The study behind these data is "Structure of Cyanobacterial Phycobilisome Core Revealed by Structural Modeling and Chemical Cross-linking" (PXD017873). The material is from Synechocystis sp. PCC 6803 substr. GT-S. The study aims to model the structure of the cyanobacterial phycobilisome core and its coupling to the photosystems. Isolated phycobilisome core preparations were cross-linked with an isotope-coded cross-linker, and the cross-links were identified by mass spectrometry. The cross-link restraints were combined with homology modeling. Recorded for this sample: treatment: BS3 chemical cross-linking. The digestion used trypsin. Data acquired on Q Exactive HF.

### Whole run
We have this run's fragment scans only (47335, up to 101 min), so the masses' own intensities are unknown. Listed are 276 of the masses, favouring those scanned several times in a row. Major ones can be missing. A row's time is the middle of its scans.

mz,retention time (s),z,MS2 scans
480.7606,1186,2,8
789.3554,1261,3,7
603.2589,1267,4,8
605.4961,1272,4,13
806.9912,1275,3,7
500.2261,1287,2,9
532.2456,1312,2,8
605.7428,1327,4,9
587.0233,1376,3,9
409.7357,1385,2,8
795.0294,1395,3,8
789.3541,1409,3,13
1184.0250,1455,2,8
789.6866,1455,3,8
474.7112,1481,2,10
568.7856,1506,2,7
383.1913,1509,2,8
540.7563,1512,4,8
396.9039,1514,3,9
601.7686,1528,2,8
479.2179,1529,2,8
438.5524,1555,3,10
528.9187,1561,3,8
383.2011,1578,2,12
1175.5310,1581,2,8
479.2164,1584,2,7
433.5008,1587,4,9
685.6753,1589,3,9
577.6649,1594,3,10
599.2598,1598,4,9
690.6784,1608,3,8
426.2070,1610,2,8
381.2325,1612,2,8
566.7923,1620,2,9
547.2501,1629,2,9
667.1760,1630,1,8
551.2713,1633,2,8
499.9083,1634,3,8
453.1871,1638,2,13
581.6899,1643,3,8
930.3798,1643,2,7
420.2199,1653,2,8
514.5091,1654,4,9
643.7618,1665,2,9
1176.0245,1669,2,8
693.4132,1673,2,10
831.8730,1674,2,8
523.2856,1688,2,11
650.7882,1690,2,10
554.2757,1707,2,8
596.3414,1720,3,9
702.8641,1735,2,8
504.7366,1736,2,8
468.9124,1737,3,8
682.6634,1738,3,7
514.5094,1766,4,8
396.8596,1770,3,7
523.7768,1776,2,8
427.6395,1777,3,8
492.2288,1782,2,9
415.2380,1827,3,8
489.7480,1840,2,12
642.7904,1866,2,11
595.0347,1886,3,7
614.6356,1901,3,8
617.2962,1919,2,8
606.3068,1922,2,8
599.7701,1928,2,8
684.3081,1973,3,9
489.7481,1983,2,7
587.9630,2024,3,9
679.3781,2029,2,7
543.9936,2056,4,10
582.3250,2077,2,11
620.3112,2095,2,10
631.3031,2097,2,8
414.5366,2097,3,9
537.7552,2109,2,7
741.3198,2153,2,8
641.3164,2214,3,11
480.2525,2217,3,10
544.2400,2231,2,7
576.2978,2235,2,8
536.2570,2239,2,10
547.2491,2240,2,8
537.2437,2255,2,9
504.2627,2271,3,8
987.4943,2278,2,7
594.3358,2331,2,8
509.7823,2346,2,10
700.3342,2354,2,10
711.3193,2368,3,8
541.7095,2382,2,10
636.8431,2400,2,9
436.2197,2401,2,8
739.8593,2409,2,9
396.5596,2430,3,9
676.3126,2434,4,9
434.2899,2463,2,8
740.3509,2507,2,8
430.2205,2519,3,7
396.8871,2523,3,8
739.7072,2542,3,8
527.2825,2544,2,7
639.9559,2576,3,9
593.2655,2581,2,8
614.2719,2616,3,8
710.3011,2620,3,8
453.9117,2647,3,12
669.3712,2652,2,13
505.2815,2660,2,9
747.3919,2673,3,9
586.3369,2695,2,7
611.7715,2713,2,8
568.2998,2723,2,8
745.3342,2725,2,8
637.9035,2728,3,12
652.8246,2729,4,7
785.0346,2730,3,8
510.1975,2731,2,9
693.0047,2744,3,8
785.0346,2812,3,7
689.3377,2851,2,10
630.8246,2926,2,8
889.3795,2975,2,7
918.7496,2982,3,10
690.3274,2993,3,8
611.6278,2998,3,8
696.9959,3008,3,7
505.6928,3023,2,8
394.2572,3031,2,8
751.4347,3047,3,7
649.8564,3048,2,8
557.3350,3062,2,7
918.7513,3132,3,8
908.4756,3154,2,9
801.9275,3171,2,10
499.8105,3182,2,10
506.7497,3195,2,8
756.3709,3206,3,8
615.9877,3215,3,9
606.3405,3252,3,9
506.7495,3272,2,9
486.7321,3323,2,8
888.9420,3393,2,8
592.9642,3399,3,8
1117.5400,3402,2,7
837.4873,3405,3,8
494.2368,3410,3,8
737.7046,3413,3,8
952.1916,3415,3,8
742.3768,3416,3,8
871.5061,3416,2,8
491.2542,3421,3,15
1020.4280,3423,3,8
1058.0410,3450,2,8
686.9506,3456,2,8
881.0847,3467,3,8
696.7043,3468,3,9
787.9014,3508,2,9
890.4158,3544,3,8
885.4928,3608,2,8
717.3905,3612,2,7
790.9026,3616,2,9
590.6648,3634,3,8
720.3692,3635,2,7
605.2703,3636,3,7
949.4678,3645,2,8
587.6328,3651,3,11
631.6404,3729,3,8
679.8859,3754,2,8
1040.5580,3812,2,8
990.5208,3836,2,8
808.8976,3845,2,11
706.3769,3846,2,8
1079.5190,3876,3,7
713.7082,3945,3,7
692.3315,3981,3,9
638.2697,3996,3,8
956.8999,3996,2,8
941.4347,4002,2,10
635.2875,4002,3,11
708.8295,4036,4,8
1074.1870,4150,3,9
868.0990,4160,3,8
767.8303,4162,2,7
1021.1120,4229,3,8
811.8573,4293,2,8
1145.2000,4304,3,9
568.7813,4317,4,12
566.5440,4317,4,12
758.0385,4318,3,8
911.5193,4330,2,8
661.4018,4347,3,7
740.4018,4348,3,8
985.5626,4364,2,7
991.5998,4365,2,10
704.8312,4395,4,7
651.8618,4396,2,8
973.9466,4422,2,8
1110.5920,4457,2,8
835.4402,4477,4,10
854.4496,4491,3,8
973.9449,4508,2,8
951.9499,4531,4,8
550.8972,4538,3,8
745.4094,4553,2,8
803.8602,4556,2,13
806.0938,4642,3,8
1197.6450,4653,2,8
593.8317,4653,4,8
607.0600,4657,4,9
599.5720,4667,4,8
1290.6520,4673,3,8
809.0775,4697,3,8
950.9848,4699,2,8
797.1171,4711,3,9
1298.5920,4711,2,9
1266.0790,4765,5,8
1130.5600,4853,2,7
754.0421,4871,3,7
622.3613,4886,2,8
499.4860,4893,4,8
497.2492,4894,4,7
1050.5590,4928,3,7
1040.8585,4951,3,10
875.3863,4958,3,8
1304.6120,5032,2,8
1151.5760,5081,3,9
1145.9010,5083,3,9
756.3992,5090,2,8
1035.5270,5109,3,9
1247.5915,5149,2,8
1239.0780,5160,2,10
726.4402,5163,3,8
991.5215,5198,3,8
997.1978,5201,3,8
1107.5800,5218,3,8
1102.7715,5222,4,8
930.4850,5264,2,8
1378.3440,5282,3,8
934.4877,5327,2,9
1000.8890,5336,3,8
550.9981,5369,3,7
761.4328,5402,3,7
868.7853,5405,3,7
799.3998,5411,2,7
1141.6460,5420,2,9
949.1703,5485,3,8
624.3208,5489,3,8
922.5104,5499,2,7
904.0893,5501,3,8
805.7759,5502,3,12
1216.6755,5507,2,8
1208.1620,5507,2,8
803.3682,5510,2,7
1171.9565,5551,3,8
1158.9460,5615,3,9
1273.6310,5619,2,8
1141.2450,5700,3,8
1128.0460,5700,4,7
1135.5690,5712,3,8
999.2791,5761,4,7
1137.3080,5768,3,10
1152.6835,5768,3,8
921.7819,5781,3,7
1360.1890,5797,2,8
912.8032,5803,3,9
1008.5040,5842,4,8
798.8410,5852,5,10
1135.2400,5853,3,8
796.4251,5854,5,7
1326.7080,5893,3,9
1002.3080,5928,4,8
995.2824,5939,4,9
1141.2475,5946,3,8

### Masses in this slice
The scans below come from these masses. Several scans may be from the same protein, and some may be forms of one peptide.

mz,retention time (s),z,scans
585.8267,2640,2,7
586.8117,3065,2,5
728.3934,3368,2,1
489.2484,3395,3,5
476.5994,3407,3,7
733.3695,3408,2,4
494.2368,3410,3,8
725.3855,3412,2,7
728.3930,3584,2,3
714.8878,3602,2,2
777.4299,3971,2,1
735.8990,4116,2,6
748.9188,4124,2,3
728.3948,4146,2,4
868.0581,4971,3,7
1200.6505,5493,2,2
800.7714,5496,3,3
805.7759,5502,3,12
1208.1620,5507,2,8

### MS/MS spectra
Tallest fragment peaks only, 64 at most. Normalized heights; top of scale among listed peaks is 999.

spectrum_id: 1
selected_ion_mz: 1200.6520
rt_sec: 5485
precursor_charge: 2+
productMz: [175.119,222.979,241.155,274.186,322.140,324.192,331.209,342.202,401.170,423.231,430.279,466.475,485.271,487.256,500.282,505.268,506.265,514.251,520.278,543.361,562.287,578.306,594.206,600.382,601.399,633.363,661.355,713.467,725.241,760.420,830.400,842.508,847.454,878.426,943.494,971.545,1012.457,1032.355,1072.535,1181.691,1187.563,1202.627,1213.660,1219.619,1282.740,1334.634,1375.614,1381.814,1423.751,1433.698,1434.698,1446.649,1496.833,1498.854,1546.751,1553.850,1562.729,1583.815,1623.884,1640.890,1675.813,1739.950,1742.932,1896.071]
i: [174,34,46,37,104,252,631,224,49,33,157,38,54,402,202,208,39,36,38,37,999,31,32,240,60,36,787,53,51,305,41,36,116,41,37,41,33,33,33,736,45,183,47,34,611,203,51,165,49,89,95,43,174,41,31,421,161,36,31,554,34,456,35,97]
Putative IDs:
* (+27.99)-LVTYGVVSGDVTPIEEIGLVGVR (0.90)
Ion assignments: 562.287 b5; 661.355 b6; 1181.691 y11; 331.209 y3; 1282.740 y12; 1640.890 y16; 1739.950 y17; 1553.850 y15; 487.256 b4-H2O; 760.420 b7; 324.192 b3-H2O; 600.382 y6; 342.202 b3; 505.268 b4; 175.119 y1; 1496.833 y14; 1381.814 y13; 430.279 y4; 847.454 b8; 322.140 int. TYG; 713.467 y7; 241.155 b2; 971.545 y9; 274.186 y2; 543.361 y5; 633.363 y12-NH3 2+; 842.508 y8; 1219.619 b12

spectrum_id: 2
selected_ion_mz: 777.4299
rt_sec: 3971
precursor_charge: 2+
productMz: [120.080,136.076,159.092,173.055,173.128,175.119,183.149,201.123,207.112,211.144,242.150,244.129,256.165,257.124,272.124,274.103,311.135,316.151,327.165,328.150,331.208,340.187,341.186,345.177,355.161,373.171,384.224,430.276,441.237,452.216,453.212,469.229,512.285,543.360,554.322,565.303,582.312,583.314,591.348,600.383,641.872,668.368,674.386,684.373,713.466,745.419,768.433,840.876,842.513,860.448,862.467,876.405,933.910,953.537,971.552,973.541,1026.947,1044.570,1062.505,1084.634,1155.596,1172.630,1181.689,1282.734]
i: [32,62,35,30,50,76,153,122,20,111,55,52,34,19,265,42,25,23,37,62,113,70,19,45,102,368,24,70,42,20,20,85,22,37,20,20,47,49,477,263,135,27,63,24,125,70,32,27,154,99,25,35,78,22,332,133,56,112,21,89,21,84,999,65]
Against scan 1, this peptide measures about 846.44 Da lighter. Recurring here: that scan's y4, y5, y6, y7, y8, y9, y11 and y12. Shifted by that mass: that scan's b12 to 373.171 (b4 here).
Putative IDs:
* GDVTPIEEIGLVGVR (0.99)
Ion assignments: 1181.689 y11; 591.348 y11 2+; 373.171 b4; 971.552 y9; 272.124 b3; 600.383 y6; 842.513 y8; 183.149 int. PI-CO; 641.872 y12 2+; 713.466 y7; 201.123 int. VT; 331.208 y3; 211.144 int. PI; 355.161 b4-H2O; 1084.634 y10; 469.229 int. PIEE; 175.119 y1; 340.187 int. PIE; 430.276 y4; 1282.734 y12; 244.129 a3; 173.128 int. VT-CO; 583.314 b6; 582.312 int. PIEEI; 345.177 a4; 441.237 int. TPIE; 543.360 y5; 256.165 int. VGV; 173.055 b2; 316.151 int. DVT; 953.537 y9-H2O; 452.216 b5-H2O; 565.303 b6-H2O

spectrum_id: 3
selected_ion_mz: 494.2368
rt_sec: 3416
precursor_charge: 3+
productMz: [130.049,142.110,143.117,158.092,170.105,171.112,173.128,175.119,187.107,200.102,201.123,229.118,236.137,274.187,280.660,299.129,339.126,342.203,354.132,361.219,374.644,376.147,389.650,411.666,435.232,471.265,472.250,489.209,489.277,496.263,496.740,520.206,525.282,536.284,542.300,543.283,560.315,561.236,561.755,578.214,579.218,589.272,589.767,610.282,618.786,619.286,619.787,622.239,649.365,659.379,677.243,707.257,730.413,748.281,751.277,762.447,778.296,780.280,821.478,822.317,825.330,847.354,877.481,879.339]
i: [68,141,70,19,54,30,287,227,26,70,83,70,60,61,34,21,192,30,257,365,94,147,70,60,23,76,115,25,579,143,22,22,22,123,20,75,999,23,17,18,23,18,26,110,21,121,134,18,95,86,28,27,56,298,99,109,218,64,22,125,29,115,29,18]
Putative IDs:
* SLGTPIEAVAQSVR, carrying an iron(III) ion in place of three protons (+52.911 Da) at an undetermined site (0.90)
Ion assignments: 560.315 y5; 489.277 y4; 361.219 y3; 173.128 a2; 175.119 y1; 822.317 b8; 472.250 y4-NH3; 751.277 b7; 659.379 y6; 201.123 b2; 471.265 y4-H2O; 543.283 y5-NH3; 143.117 int. LG-CO; 200.102 int. AQ; 274.187 y2; 236.137 y4-H2O 2+; 730.413 y7; 280.660 y5 2+; 171.112 int. LG; 187.107 int. SV; 542.300 y5-H2O; 158.092 y1-NH3; 561.755 y10 2+

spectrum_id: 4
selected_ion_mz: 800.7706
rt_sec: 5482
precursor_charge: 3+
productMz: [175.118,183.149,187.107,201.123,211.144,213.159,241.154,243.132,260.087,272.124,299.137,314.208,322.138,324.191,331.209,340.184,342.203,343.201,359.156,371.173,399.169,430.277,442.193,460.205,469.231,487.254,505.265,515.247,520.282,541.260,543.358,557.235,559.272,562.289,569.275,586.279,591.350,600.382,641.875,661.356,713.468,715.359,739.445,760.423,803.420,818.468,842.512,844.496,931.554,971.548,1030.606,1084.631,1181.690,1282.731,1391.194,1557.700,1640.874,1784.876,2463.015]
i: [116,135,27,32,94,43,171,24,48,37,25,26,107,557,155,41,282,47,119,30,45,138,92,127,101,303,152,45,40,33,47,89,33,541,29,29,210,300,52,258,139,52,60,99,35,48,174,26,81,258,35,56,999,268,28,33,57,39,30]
The same neutral mass as scan 1, at another charge and at about the same time. Shared peaks include scan 1's y5, y6, y7, y8, y9, y11, y12 and y16.
Putative IDs:
* (+27.99)-LVTYGVVSGDVTPIEEIGLVGVR (0.90)
Ion assignments: 1181.690 y11; 324.191 b3-H2O; 562.289 b5; 487.254 b4-H2O; 600.382 y6; 342.203 b3; 1282.731 y12; 661.356 b6; 971.548 y9; 591.350 y11 2+; 842.512 y8; 241.154 b2; 331.209 y3; 505.265 b4; 713.468 y7; 430.277 y4; 183.149 int. PI-CO; 359.156 int. VSGD; 175.118 y1; 322.138 int. TYG; 469.231 int. PIEE; 760.423 b7; 211.144 int. PI; 1640.874 y16; 1084.631 y10; 641.875 y12 2+; 260.087 int. SGD; 543.358 y5; 213.159 a2; 340.184 int. PIE; 272.124 int. GDV; 201.123 int. VT; 187.107 int. VS; 314.208 a3; 243.132 int. IE

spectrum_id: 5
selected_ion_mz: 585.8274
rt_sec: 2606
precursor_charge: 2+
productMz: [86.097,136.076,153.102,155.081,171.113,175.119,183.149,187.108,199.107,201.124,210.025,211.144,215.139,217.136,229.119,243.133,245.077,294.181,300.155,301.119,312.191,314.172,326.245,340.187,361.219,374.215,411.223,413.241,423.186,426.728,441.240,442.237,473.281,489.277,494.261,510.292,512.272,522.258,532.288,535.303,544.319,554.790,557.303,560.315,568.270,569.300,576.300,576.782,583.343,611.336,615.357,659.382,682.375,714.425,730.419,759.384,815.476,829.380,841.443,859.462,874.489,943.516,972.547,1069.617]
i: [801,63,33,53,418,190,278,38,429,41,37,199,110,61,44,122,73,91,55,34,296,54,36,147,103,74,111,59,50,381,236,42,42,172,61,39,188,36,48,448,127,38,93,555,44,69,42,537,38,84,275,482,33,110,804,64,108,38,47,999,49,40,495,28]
Relative to scan 3, this peptide measures about 310.05 Da lighter. The peaks in common include that scan's y1, y3, y4, y5, y6 and y7. Moved by the same mass: scan 3's b8 to 512.272 (b5 here).
Putative IDs:
* TPIEAVAQSVR (0.99)
Ion assignments: 859.462 y8; 730.419 y7; 86.097 imm L/I; 560.315 y5; 972.547 y9; 659.382 y6; 535.303 y10 2+; 199.107 b2; 171.113 a2; 312.191 b3; 183.149 int. PI-CO; 211.144 int. PI; 175.119 y1; 512.272 b5; 489.277 y4; 340.187 int. PIE; 243.133 int. IE; 411.223 int. PIEA; 215.139 int. IE-CO; 361.219 y3; 294.181 b3-H2O; 611.336 b6; 494.261 b5-H2O; 413.241 int. IEAV; 300.155 int. EAV; 314.172 int. IEA; 841.443 y8-H2O; 510.292 int. PIEAV; 187.108 int. SV; 583.343 a6; 682.375 b7

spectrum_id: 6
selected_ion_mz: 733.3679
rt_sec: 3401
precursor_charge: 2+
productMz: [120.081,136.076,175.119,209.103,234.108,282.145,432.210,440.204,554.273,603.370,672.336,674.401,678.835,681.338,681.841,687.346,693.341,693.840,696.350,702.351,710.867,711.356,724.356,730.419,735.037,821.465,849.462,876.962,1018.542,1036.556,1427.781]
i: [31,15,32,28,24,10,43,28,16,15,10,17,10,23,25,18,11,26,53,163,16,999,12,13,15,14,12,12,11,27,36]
Putative IDs:
* SLGTPIEAVAQSVR with a calcium ion in place of two protons (+37.947 Da); the site is not settled (0.40)
Ion assignments: 175.119 y1; 440.204 y8-H2O 2+; 681.841 y13-NH3 2+ isotope; 681.338 y13-NH3 2+; 554.273 y10 2+; 730.419 y7; 724.356 parent-H2O 2+

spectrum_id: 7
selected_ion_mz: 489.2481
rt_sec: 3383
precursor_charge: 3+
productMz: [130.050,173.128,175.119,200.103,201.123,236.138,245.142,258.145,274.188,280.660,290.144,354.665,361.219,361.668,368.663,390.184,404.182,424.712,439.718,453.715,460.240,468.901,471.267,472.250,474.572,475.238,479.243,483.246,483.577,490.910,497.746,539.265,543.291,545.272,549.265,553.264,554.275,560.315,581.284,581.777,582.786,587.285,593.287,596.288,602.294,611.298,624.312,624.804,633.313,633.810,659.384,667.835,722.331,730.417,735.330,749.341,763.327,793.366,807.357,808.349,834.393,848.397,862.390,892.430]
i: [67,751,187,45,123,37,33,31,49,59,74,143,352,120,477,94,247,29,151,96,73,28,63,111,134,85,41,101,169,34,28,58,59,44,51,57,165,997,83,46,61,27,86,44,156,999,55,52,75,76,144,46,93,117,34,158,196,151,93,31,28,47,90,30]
Relative to scan 3, this peptide measures about 14.97 Da lighter. The peaks in common include scan 3's b2, y1, y2, y3, y5, y5 2+, y6 and y7. Shifted by that mass, divided by the ion's charge: scan 3's b8 to 807.357, y10 2+ to 554.275.
Putative IDs:
* SLGTPIEAVAQSVR with a calcium ion in place of two protons (+37.947 Da) (unlocalised) (0.90)
Ion assignments: 560.315 y5; 173.128 a2; 361.219 y3; 175.119 y1; 483.577 parent-NH3 3+; 554.275 y10 2+; 659.384 y6; 201.123 b2; 730.417 y7; 472.250 y4-NH3; 483.246 parent-H2O 3+; 807.357 b8; 633.810 y12 2+ isotope; 633.313 y12 2+; 460.240 y13 3+; 471.267 y4-H2O; 280.660 y5 2+; 543.291 y5-NH3; 624.312 y12-H2O 2+; 624.804 y12-NH3 2+; 274.188 y2; 200.103 int. AQ; 596.288 y11-NH3 2+; 545.272 y10-H2O 2+; 236.138 y4-H2O 2+; 245.142 y4 2+; 258.145 b3

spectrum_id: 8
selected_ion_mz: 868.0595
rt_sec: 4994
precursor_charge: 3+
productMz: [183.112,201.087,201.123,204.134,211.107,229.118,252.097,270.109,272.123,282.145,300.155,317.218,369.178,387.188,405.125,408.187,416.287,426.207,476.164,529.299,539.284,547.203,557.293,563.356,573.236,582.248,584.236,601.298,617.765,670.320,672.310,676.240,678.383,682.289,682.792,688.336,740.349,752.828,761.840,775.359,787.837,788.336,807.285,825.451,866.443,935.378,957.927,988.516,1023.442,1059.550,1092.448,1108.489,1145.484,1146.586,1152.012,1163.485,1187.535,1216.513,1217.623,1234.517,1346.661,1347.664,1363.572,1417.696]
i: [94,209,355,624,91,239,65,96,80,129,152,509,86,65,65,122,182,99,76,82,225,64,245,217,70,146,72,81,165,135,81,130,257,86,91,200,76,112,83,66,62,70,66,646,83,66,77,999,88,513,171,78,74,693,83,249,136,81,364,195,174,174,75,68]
Putative IDs:
* EVASGLMSSDDAAEASAYFDFVIGK plus a sodium ion in place of a proton (+21.982 Da), site not determined (0.90)
Ion assignments: 988.516 y8; 1146.586 y10; 825.451 y7; 204.134 y2; 1059.550 y9; 317.218 y3; 1217.623 y11; 201.123 a2; 678.383 y6; 1163.485 b12; 557.293 b6; 229.118 b2; 539.284 b6-H2O; 563.356 y5; 688.336 b7; 1234.517 b13; 416.287 y4; 1092.448 b11; 300.155 b3; 1187.535 y23 2+; 670.320 b7-H2O; 282.145 b3-H2O; 211.107 b2-H2O; 1023.442 y19 2+; 369.178 b4-H2O; 1152.012 y22 2+; 529.299 a6; 1216.513 b13-H2O; 1108.489 y21 2+; 957.927 y18 2+; 1145.484 b12-H2O; 573.236 int. YFDF; 775.359 b8; 387.188 b4; 405.125 int. SSDD

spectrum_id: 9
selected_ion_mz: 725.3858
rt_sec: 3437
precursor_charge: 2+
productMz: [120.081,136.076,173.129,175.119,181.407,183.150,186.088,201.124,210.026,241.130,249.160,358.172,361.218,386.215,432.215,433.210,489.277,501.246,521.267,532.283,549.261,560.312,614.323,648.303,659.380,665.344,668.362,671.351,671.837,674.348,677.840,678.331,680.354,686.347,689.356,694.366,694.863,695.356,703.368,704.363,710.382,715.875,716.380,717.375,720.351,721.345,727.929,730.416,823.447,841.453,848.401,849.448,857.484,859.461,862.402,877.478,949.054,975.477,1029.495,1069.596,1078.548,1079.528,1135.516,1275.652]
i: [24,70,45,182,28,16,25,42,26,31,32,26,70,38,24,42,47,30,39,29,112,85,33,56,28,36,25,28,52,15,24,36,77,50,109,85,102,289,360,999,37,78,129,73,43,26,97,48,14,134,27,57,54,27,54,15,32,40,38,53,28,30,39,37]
Putative IDs: unassigned

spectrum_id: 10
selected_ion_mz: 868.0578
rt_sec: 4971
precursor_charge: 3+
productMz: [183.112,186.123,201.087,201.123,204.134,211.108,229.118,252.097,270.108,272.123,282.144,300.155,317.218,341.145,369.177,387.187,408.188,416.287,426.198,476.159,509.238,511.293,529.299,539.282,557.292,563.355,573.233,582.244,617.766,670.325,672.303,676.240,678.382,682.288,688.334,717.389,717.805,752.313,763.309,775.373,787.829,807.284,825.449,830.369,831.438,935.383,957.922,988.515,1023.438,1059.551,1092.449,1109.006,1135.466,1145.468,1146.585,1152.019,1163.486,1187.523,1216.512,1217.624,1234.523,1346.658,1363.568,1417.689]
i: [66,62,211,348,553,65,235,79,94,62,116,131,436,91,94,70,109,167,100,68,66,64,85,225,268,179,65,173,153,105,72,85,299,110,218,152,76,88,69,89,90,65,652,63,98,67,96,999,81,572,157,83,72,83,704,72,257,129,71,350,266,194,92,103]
Same precursor as scan 8 and at about the same time. A modification may sit on another residue here, which would move the fragments between the two sites. Shared peaks include that scan's y8, y9, y10, y11, y18 2+, y19 2+, y22 2+ and y23 2+.
Putative IDs:
* EVASGLMSSDDAAEASAYFDFVIGK and a sodium ion in place of a proton (+21.982 Da), position not fixed by the fragments (0.90)
Ion assignments: 988.515 y8; 1146.585 y10; 825.449 y7; 1059.551 y9; 204.134 y2; 317.218 y3; 1217.624 y11; 201.123 a2; 678.382 y6; 557.292 b6; 229.118 b2; 539.282 b6-H2O; 688.334 b7; 201.087 int. AE; 1346.658 y12; 563.355 y5; 416.287 y4; 300.155 b3; 1187.523 y23 2+; 282.144 b3-H2O; 670.325 b7-H2O; 1417.689 y13; 426.198 b5-H2O; 957.922 y18 2+; 369.177 b4-H2O; 529.299 a6; 1023.438 y19 2+; 1152.019 y22 2+; 387.187 b4; 509.238 int. FDFV; 573.233 int. YFDF; 211.108 b2-H2O; 272.123 int. AAE; 186.123 y2-H2O

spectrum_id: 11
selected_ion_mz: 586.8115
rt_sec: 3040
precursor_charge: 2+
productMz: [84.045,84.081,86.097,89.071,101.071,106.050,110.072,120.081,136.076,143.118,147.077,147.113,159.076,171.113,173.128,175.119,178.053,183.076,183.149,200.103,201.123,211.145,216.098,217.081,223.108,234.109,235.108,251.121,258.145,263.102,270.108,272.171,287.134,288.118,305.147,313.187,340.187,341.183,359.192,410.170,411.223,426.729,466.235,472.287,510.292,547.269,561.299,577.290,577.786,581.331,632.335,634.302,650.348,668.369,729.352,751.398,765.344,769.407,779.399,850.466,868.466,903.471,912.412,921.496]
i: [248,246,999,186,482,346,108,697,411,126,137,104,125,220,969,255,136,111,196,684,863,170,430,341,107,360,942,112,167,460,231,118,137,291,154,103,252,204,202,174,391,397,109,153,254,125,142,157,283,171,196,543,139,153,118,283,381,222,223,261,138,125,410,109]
Putative IDs:
* SLGTPIEAVAQS (0.99)
Ion assignments: 86.097 imm L/I; 173.128 a2; 201.123 b2; 101.071 imm Q; 216.098 y2-H2O; 411.223 int. PIEA; 234.109 y2; 106.050 y1; 217.081 y2-NH3; 288.118 y3-NH3; 751.398 b8-H2O; 850.466 b9-H2O; 510.292 int. PIEAV; 340.187 int. PIE; 84.045 imm E-H2O; 769.407 b8; 341.183 b4-H2O; 359.192 b4; 581.331 int. PIEAVA; 258.145 b3; 305.147 y3; 287.134 y3-H2O; 921.496 b10-H2O

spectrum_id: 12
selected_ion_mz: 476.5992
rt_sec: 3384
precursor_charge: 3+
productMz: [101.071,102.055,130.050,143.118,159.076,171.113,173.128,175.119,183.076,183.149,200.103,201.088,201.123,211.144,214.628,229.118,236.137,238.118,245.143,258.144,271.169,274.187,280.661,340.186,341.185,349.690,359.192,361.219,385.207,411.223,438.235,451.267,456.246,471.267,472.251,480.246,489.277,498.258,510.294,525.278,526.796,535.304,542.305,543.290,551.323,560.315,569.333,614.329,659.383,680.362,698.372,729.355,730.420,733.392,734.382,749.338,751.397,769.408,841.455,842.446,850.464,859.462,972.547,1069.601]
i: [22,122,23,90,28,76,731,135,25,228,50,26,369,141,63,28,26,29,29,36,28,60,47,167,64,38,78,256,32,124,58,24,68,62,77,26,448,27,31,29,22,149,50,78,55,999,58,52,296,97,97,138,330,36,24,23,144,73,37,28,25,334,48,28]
Compared with scan 7, this peptide measures about 37.95 Da lighter. Shared peaks include scan 7's y1, y2, y3, y4 2+, y5, y5 2+, y6 and y7. Moved by the same mass, divided by the ion's charge: that scan's b8 to 769.408, y10 2+ to 535.304.
Putative IDs:
* SLGTPIEAVAQSVR (0.99)
Ion assignments: 560.315 y5; 173.128 a2; 489.277 y4; 201.123 b2; 859.462 y8; 730.420 y7; 659.383 y6; 361.219 y3; 183.149 int. PI-CO; 340.186 int. PIE; 535.304 y10 2+; 751.397 b8-H2O; 211.144 int. PI; 175.119 y1; 411.223 int. PIEA; 102.055 imm E; 680.362 b7-H2O; 698.372 b7; 143.118 int. LG-CO; 543.290 y5-NH3; 359.192 b4; 472.251 y4-NH3; 171.113 int. LG; 769.408 b8; 456.246 b5; 341.185 b4-H2O; 471.267 y4-H2O; 274.187 y2; 569.333 b6; 438.235 b5-H2O; 551.323 b6-H2O; 200.103 int. AQ; 542.305 y5-H2O; 972.547 y9; 280.661 y5 2+; 841.455 y8-H2O; 258.144 b3; 510.294 int. PIEAV; 245.143 y4 2+; 1069.601 y10; 159.076 int. GT; 236.137 y4-H2O 2+; 201.088 int. EA; 850.464 b9-H2O; 183.076 int. EA-H2O; 101.071 imm Q

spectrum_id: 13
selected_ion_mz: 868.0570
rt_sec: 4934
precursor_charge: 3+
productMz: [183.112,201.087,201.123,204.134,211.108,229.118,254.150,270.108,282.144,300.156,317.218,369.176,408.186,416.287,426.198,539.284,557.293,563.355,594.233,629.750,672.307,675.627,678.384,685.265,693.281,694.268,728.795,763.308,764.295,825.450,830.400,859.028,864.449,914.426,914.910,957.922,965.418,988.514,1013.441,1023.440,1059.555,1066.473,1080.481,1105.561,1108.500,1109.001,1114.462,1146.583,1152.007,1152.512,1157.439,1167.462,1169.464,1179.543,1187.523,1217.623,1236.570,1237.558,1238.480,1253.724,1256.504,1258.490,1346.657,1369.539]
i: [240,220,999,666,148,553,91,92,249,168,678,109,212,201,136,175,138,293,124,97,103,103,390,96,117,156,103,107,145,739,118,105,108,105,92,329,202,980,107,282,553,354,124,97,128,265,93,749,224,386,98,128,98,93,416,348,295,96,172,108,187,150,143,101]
The same precursor as scan 10. A modification may sit on another residue here, which would move the fragments between the two sites. The peaks in common include that scan's y9, y10, y11, y12, y18 2+, y19 2+, y22 2+ and y23 2+.
Putative IDs:
* EVASGLMSSDDAAEASAYFDFVIGK plus a sodium ion in place of a proton (+21.982 Da), site not determined (0.90)
Ion assignments: 201.123 a2; 988.514 y8; 1146.583 y10; 825.450 y7; 317.218 y3; 204.134 y2; 229.118 b2; 1059.555 y9; 1187.523 y23 2+; 678.384 y6; 1152.512 y22 2+ isotope; 1217.623 y11; 957.922 y18 2+; 563.355 y5; 1023.440 y19 2+; 1109.001 y21 2+ isotope; 282.144 b3-H2O; 1152.007 y22 2+; 201.087 int. AE; 416.287 y4; 1256.504 b13; 539.284 b6-H2O; 300.156 b3; 211.108 b2-H2O; 1346.657 y12; 557.293 b6; 426.198 b5-H2O; 1108.500 y21 2+; 1167.462 b12-H2O; 369.176 b4-H2O

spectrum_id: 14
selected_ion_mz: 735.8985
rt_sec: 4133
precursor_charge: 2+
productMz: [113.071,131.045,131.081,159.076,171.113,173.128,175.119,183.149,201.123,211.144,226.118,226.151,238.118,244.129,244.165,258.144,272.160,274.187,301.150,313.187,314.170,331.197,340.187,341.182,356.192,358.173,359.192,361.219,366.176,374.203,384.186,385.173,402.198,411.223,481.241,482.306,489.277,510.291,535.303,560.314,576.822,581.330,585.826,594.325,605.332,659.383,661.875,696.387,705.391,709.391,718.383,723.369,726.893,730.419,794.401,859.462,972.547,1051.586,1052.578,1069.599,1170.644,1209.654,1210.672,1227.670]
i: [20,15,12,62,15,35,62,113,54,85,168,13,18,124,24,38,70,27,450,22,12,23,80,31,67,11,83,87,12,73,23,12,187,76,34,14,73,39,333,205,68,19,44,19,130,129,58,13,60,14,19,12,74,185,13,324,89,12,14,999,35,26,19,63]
Against scan 12, the neutral mass is about 43.01 Da heavier. Recurring here: that scan's y4, y5, y6, y7, y8, y9, y10 and y10 2+. Moved by the same mass: that scan's b2 to 244.129, b3 to 301.150, b4 to 402.198.
Putative IDs:
* (+43.01)-SLGTPIEAVAQSVR (0.90)
Ion assignments: 1069.599 y10; 301.150 b3; 535.303 y10 2+; 859.462 y8; 560.314 y5; 402.198 b4; 730.419 y7; 226.118 b2-H2O; 605.332 y12-H2O 2+; 659.383 y6; 244.129 b2; 183.149 int. PI-CO; 972.547 y9; 361.219 y3; 211.144 int. PI; 340.187 int. PIE; 411.223 int. PIEA; 726.893 parent-H2O 2+; 374.203 a4; 489.277 y4; 272.160 int. LGT; 576.822 y11-H2O 2+; 1227.670 y12; 159.076 int. GT; 175.119 y1; 661.875 y13-H2O 2+; 585.826 y11 2+; 510.291 int. PIEAV; 1170.644 y11; 481.241 b5-H2O; 274.187 y2; 1209.654 y12-H2O; 384.186 b4-H2O; 581.330 int. PIEAVA; 594.325 b6-H2O; 131.045 b1; 171.113 int. LG; 1052.578 y10-NH3; 794.401 b8-H2O; 314.170 int. IEA; 131.081 int. GT-CO; 1051.586 y10-H2O; 723.369 b7-H2O

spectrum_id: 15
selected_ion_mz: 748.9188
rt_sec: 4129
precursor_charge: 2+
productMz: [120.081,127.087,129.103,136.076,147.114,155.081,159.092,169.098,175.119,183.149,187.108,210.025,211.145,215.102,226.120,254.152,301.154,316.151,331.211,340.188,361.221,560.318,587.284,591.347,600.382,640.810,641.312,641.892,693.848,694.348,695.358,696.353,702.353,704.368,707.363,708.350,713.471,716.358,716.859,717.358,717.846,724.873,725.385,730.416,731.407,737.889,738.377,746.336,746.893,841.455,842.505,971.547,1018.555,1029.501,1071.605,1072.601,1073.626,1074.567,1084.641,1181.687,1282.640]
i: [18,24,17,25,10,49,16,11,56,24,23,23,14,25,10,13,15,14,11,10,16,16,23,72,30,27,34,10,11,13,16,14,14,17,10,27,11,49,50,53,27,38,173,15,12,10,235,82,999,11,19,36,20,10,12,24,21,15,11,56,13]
Relative to scan 2, the neutral mass is about 57.02 Da lighter. Shared peaks include scan 2's y3, y6, y7, y8, y9, y10, y11 and y11 2+. Moved by the same mass: that scan's b3 to 215.102 (b2 here), b4 to 316.151 (b3 here).
Putative IDs:
* DVTPIEEIGLVGVR (0.90)
Ion assignments: 591.347 y11 2+; 1181.687 y11; 175.119 y1; 971.547 y9; 600.382 y6; 215.102 b2; 187.108 a2; 842.505 y8; 316.151 b3; 713.471 y7; 1084.641 y10; 331.211 y3

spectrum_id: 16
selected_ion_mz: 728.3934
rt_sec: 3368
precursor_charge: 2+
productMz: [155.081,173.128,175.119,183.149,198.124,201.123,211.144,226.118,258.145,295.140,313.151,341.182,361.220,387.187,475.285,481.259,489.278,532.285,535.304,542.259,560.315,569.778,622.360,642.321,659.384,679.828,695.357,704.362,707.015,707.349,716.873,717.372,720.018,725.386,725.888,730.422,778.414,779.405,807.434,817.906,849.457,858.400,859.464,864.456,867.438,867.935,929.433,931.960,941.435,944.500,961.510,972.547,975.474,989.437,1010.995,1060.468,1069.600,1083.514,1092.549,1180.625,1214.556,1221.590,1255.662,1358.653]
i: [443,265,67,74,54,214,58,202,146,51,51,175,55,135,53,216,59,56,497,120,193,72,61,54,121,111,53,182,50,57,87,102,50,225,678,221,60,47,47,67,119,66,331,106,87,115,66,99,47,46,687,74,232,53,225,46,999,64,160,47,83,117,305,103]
Against scan 12, the neutral mass is about 28.00 Da heavier. Recurring here: scan 12's y4, y5, y6, y7, y8, y9, y10 and y10 2+. Moved by the same mass: that scan's b4 to 387.187.
Putative IDs:
* SLGT(+27.99)PIEAVAQSVR (0.90)
Ion assignments: 1069.600 y10; 535.304 y10 2+; 859.464 y8; 1255.662 y12; 173.128 a2; 730.422 y7; 201.123 b2; 560.315 y5; 258.145 b3; 387.187 b4; 659.384 y6; 972.547 y9; 175.119 y1; 489.278 y4; 361.220 y3; 1180.625 y11-H2O

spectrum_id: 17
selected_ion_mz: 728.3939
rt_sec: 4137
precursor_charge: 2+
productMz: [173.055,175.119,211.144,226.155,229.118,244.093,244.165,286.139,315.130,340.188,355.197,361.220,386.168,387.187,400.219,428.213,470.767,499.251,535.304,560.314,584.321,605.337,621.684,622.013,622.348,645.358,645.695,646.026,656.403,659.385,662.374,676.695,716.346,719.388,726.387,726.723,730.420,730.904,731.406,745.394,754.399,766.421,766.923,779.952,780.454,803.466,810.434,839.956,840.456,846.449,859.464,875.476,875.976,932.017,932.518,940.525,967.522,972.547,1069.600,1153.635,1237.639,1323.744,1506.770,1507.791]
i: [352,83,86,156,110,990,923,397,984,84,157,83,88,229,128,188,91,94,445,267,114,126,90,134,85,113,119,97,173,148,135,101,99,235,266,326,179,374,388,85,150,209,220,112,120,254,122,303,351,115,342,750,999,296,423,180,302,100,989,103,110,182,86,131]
The same precursor as scan 16, but 13 min later. A modification may sit on another residue here, which would move the fragments between the two sites. Shared peaks include that scan's y3, y5, y6, y7, y8, y9, y10 and y10 2+.
Putative IDs:
* (+27.99)-SLGTPIEAVAQSVR (0.60)
* S(+27.99)LGTPIEAVAQSVR (0.30)
Localization is not certain.
Ion assignments (best match): 1069.600 y10; 535.304 y10 2+; 286.139 b3; 859.464 y8; 560.314 y5; 719.388 parent-H2O 2+; 387.187 b4; 730.420 y7; 659.385 y6; 605.337 y12-H2O 2+; 229.118 b2; 972.547 y9; 340.188 int. PIE; 175.119 y1; 361.220 y3

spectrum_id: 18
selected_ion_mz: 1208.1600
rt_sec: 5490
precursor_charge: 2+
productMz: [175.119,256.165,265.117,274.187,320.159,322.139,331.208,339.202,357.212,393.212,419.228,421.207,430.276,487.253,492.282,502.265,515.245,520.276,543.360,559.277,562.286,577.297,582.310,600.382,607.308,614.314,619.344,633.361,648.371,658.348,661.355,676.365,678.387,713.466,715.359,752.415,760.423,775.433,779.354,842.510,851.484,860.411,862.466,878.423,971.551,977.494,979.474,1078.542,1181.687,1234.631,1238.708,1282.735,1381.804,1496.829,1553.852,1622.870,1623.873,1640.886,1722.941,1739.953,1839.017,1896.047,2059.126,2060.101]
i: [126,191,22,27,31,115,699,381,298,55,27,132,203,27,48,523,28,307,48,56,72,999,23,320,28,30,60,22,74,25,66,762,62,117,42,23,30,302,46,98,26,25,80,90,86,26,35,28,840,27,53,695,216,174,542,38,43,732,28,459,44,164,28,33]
Relative to scan 4, this peptide measures about 15.02 Da heavier. Recurring here: that scan's y5, y6, y7, y8, y9, y11, y12 and y16. Shifted by that mass: that scan's b2 to 256.165, b3 to 357.212, b4 to 520.276, b5 to 577.297, b6 to 676.365.
Putative IDs:
* (+43.01)-LVTYGVVSGDVTPIEEIGLVGVR (0.90)
Ion assignments: 577.297 b5; 1181.687 y11; 676.365 b6; 1640.886 y16; 331.208 y3; 1282.735 y12; 1553.852 y15; 502.265 b4-H2O; 1739.953 y17; 339.202 b3-H2O; 600.382 y6; 520.276 b4; 775.433 b7; 357.212 b3; 1381.804 y13; 430.276 y4; 256.165 b2; 1496.829 y14; 1896.047 y19; 421.207 int. VTYG; 175.119 y1; 713.466 y7; 322.139 int. TYG; 842.510 y8; 971.551 y9; 862.466 b8; 648.371 a6; 492.282 a4; 543.360 y5; 1839.017 y18; 1623.873 y16-H2O isotope; 1622.870 y16-H2O; 320.159 int. YGV; 1234.631 b12; 419.228 int. YGVV; 274.187 y2; 582.310 int. PIEEI; 265.117 int. TY; 633.361 y12-NH3 2+

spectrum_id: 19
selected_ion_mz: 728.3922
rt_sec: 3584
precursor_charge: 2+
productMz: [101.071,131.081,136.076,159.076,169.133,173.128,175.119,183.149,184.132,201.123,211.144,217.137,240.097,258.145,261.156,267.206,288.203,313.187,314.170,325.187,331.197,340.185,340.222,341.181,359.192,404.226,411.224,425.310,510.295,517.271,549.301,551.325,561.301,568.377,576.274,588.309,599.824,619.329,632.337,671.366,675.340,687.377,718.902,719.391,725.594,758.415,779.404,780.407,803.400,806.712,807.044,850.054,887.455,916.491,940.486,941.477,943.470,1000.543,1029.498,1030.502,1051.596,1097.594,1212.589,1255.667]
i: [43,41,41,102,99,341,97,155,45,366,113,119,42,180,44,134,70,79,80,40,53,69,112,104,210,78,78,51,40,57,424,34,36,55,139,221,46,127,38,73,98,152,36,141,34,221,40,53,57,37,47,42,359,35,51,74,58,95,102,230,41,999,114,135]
The same precursor as scan 16, but 4 min later. A modification may sit on another residue here, which would move the fragments between the two sites. Recurring here: scan 16's b2, b3, y1 and y12.
Putative IDs:
* SLGTPIEAVAQS(+27.99)VR (0.85)
Ion assignments: 1097.594 y10; 549.301 y10 2+; 201.123 b2; 887.455 y8; 173.128 a2; 588.309 y5; 758.415 y7; 359.192 b4; 258.145 b3; 183.149 int. PI-CO; 687.377 y6; 719.391 parent-H2O 2+; 1255.667 y12; 619.329 y12-H2O 2+; 211.144 int. PI; 341.181 b4-H2O; 159.076 int. GT; 175.119 y1; 1000.543 y9; 314.170 int. IEA; 411.224 int. PIEA; 340.185 int. PIE; 517.271 y4; 331.197 a4; 599.824 y11 2+; 101.071 imm Q; 131.081 int. GT-CO; 510.295 int. PIEAV

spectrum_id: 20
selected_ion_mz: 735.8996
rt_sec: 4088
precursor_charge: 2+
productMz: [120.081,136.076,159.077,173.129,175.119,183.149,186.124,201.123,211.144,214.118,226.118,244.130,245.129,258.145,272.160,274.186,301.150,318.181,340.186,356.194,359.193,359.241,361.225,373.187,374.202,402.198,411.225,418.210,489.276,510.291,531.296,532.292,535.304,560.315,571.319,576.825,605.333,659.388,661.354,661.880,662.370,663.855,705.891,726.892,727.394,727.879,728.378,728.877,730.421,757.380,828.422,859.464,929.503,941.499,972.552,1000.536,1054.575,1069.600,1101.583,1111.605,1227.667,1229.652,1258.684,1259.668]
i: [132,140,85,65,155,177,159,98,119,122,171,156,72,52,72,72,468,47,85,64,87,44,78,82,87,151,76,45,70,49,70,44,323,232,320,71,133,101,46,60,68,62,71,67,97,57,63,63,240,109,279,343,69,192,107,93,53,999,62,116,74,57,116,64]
Same precursor as scan 14. Shared peaks include scan 14's y5, y6, y7, y8, y9, y10, y10 2+ and y12.
Putative IDs:
* (+43.01)-SLGTPIEAVAQSVR (0.85)
Ion assignments: 1069.600 y10; 301.150 b3; 859.464 y8; 535.304 y10 2+; 730.421 y7; 560.315 y5; 183.149 int. PI-CO; 226.118 b2-H2O; 244.130 b2; 175.119 y1; 402.198 b4; 605.333 y12-H2O 2+; 211.144 int. PI; 972.552 y9; 659.388 y6; 727.394 parent-H2O 2+ isotope; 374.202 a4; 159.077 int. GT; 340.186 int. PIE; 411.225 int. PIEA; 1227.667 y12; 272.160 int. LGT; 274.186 y2; 576.825 y11-H2O 2+; 489.276 y4; 662.370 y13-NH3 2+; 726.892 parent-H2O 2+; 661.880 y13-H2O 2+; 510.291 int. PIEAV

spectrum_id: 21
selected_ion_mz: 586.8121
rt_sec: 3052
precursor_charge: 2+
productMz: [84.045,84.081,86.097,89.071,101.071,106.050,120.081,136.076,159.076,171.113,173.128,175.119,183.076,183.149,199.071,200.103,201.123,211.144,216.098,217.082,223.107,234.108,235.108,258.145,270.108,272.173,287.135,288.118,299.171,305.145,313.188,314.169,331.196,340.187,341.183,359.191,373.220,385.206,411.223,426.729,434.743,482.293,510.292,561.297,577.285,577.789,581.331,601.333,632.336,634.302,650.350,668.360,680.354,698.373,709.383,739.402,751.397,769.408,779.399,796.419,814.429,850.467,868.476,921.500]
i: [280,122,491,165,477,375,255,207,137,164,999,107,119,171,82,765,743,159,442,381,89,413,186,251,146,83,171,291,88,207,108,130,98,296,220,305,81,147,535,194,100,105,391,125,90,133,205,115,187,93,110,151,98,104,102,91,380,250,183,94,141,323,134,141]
The same precursor as scan 11 and at about the same time. The peaks in common include scan 11's b2, b3, b4, b8, y1, y2 and y3.
Putative IDs:
* SLGTPIEAVAQS (0.99)
Ion assignments: 173.128 a2; 200.103 int. AQ; 201.123 b2; 411.223 int. PIEA; 86.097 imm L/I; 101.071 imm Q; 216.098 y2-H2O; 234.108 y2; 510.292 int. PIEAV; 217.082 y2-NH3; 751.397 b8-H2O; 106.050 y1; 850.467 b9-H2O; 359.191 b4; 340.187 int. PIE; 288.118 y3-NH3; 84.045 imm E-H2O; 258.145 b3; 769.408 b8; 341.183 b4-H2O; 305.145 y3; 581.331 int. PIEAVA; 183.149 int. PI-CO; 287.135 y3-H2O; 171.113 int. LG; 211.144 int. PI; 814.429 y8; 921.500 b10-H2O; 159.076 int. GT; 868.476 b9; 314.169 int. IEA; 698.373 b7; 680.354 b7-H2O; 331.196 a4; 796.419 y8-H2O; 299.171 int. VAQ

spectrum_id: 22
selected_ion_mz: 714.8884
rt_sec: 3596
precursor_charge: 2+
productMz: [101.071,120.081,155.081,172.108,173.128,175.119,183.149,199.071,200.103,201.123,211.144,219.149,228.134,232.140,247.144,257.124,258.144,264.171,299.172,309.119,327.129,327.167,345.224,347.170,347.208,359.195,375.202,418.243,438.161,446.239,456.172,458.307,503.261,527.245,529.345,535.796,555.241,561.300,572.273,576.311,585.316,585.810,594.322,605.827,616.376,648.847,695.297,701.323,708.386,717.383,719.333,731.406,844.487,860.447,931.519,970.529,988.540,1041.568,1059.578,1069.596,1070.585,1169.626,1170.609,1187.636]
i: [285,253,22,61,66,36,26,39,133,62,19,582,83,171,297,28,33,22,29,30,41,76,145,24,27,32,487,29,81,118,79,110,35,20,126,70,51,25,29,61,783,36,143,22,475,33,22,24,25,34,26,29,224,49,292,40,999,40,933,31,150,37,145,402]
Against scan 12, the neutral mass is about 0.99 Da heavier. Recurring here: scan 12's b2, b3, b4 and y1. Moved by the same mass, divided by the ion's charge: that scan's y5 to 561.300, y7 to 731.406, y8 to 860.447, y10 to 1070.585, y10 2+ to 535.796.
Putative IDs:
* SLGTPIEAVAQ(+0.98)SVR (0.55)
Ion assignments: 1070.585 y10; 535.796 y10 2+; 173.128 a2; 201.123 b2; 860.447 y8; 175.119 y1; 258.144 b3; 359.195 b4; 731.406 y7; 561.300 y5; 605.827 y12-H2O 2+

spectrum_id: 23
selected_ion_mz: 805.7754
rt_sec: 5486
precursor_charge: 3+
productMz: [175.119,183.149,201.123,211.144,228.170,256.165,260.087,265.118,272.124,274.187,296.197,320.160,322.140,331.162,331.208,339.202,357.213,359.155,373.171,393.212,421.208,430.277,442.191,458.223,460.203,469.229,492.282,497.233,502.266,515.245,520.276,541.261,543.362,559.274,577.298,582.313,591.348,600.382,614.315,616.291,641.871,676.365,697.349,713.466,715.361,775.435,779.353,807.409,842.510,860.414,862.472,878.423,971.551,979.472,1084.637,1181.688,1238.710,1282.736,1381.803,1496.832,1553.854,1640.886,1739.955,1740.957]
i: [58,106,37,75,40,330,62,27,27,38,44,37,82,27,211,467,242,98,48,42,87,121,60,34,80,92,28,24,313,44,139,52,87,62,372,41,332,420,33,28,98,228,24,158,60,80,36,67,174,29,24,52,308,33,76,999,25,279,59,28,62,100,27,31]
The same neutral mass as scan 18, in a different charge state and at about the same time. The peaks in common include that scan's y9, y11, y12, y13, y14, y15, y16 and y17.
Putative IDs:
* (+43.01)-LVTYGVVSGDVTPIEEIGLVGVR (0.90)
Ion assignments: 1181.688 y11; 339.202 b3-H2O; 600.382 y6; 577.298 b5; 591.348 y11 2+; 256.165 b2; 502.266 b4-H2O; 971.551 y9; 1282.736 y12; 357.213 b3; 676.365 b6; 331.208 y3; 842.510 y8; 713.466 y7; 520.276 b4; 430.277 y4; 183.149 int. PI-CO; 1640.886 y16; 641.871 y12 2+; 359.155 int. VSGD; 469.229 int. PIEE; 421.208 int. VTYG; 543.362 y5; 322.140 int. TYG; 775.435 b7; 1084.637 y10; 211.144 int. PI; 260.087 int. SGD; 1553.854 y15; 1381.803 y13; 175.119 y1; 373.171 int. GDVT; 582.313 int. PIEEI; 228.170 a2; 274.187 y2; 201.123 int. VT; 320.160 int. YGV; 1740.957 y17 isotope; 492.282 a4; 1496.832 y14; 265.118 int. TY; 272.124 int. GDV; 1739.955 y17; 862.472 b8

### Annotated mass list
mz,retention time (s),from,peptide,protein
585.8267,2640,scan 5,TPIEAVAQSVR,apcA
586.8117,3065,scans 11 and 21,SLGTPIEAVAQS,apcA
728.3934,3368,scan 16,SLGT(+27.99)PIEAVAQSVR,apcA
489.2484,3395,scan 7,SLGTPIEAVAQSVR with a calcium ion in place of two protons (+37.947 Da); the site is not settled,apcA
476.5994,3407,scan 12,SLGTPIEAVAQSVR,apcA
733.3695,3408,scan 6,"SLGTPIEAVAQSVR and a calcium ion in place of two protons (+37.947 Da), position not fixed by the fragments (only a guess)","apcA, if the peptide is right"
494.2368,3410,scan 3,"SLGTPIEAVAQSVR, carrying an iron(III) ion in place of three protons (+52.911 Da) at an undetermined site",apcA
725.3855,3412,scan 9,unassigned,-
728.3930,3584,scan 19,SLGTPIEAVAQS(+27.99)VR,apcA
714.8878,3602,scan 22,SLGTPIEAVAQ(+0.98)SVR (uncertain),"apcA, if the peptide is right"
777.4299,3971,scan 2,GDVTPIEEIGLVGVR,apcA
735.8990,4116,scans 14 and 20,(+43.01)-SLGTPIEAVAQSVR,apcA
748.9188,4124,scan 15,DVTPIEEIGLVGVR,apcA
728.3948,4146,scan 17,(+27.99)-SLGTPIEAVAQSVR (site uncertain),apcA
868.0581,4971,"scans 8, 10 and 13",EVASGLMSSDDAAEASAYFDFVIGK + a sodium ion in place of a proton (+21.982 Da) (site open),apcA
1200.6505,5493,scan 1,(+27.99)-LVTYGVVSGDVTPIEEIGLVGVR,apcA
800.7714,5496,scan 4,(+27.99)-LVTYGVVSGDVTPIEEIGLVGVR,apcA
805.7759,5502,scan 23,(+43.01)-LVTYGVVSGDVTPIEEIGLVGVR,apcA
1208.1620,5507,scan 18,(+43.01)-LVTYGVVSGDVTPIEEIGLVGVR,apcA

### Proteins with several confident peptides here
- Scans 1, 2, 3, 4, 5, 7, 8, 10, 11, 12, 13, 14, 15, 16, 17, 18, 19, 20, 21 and 23: 7 peptides of Allophycocyanin alpha chain (apcA, Q01951). These scans cover residues 91-113, 118-131 and 135-159 of its 161 residues. Scans 6 and 22 may belong here too.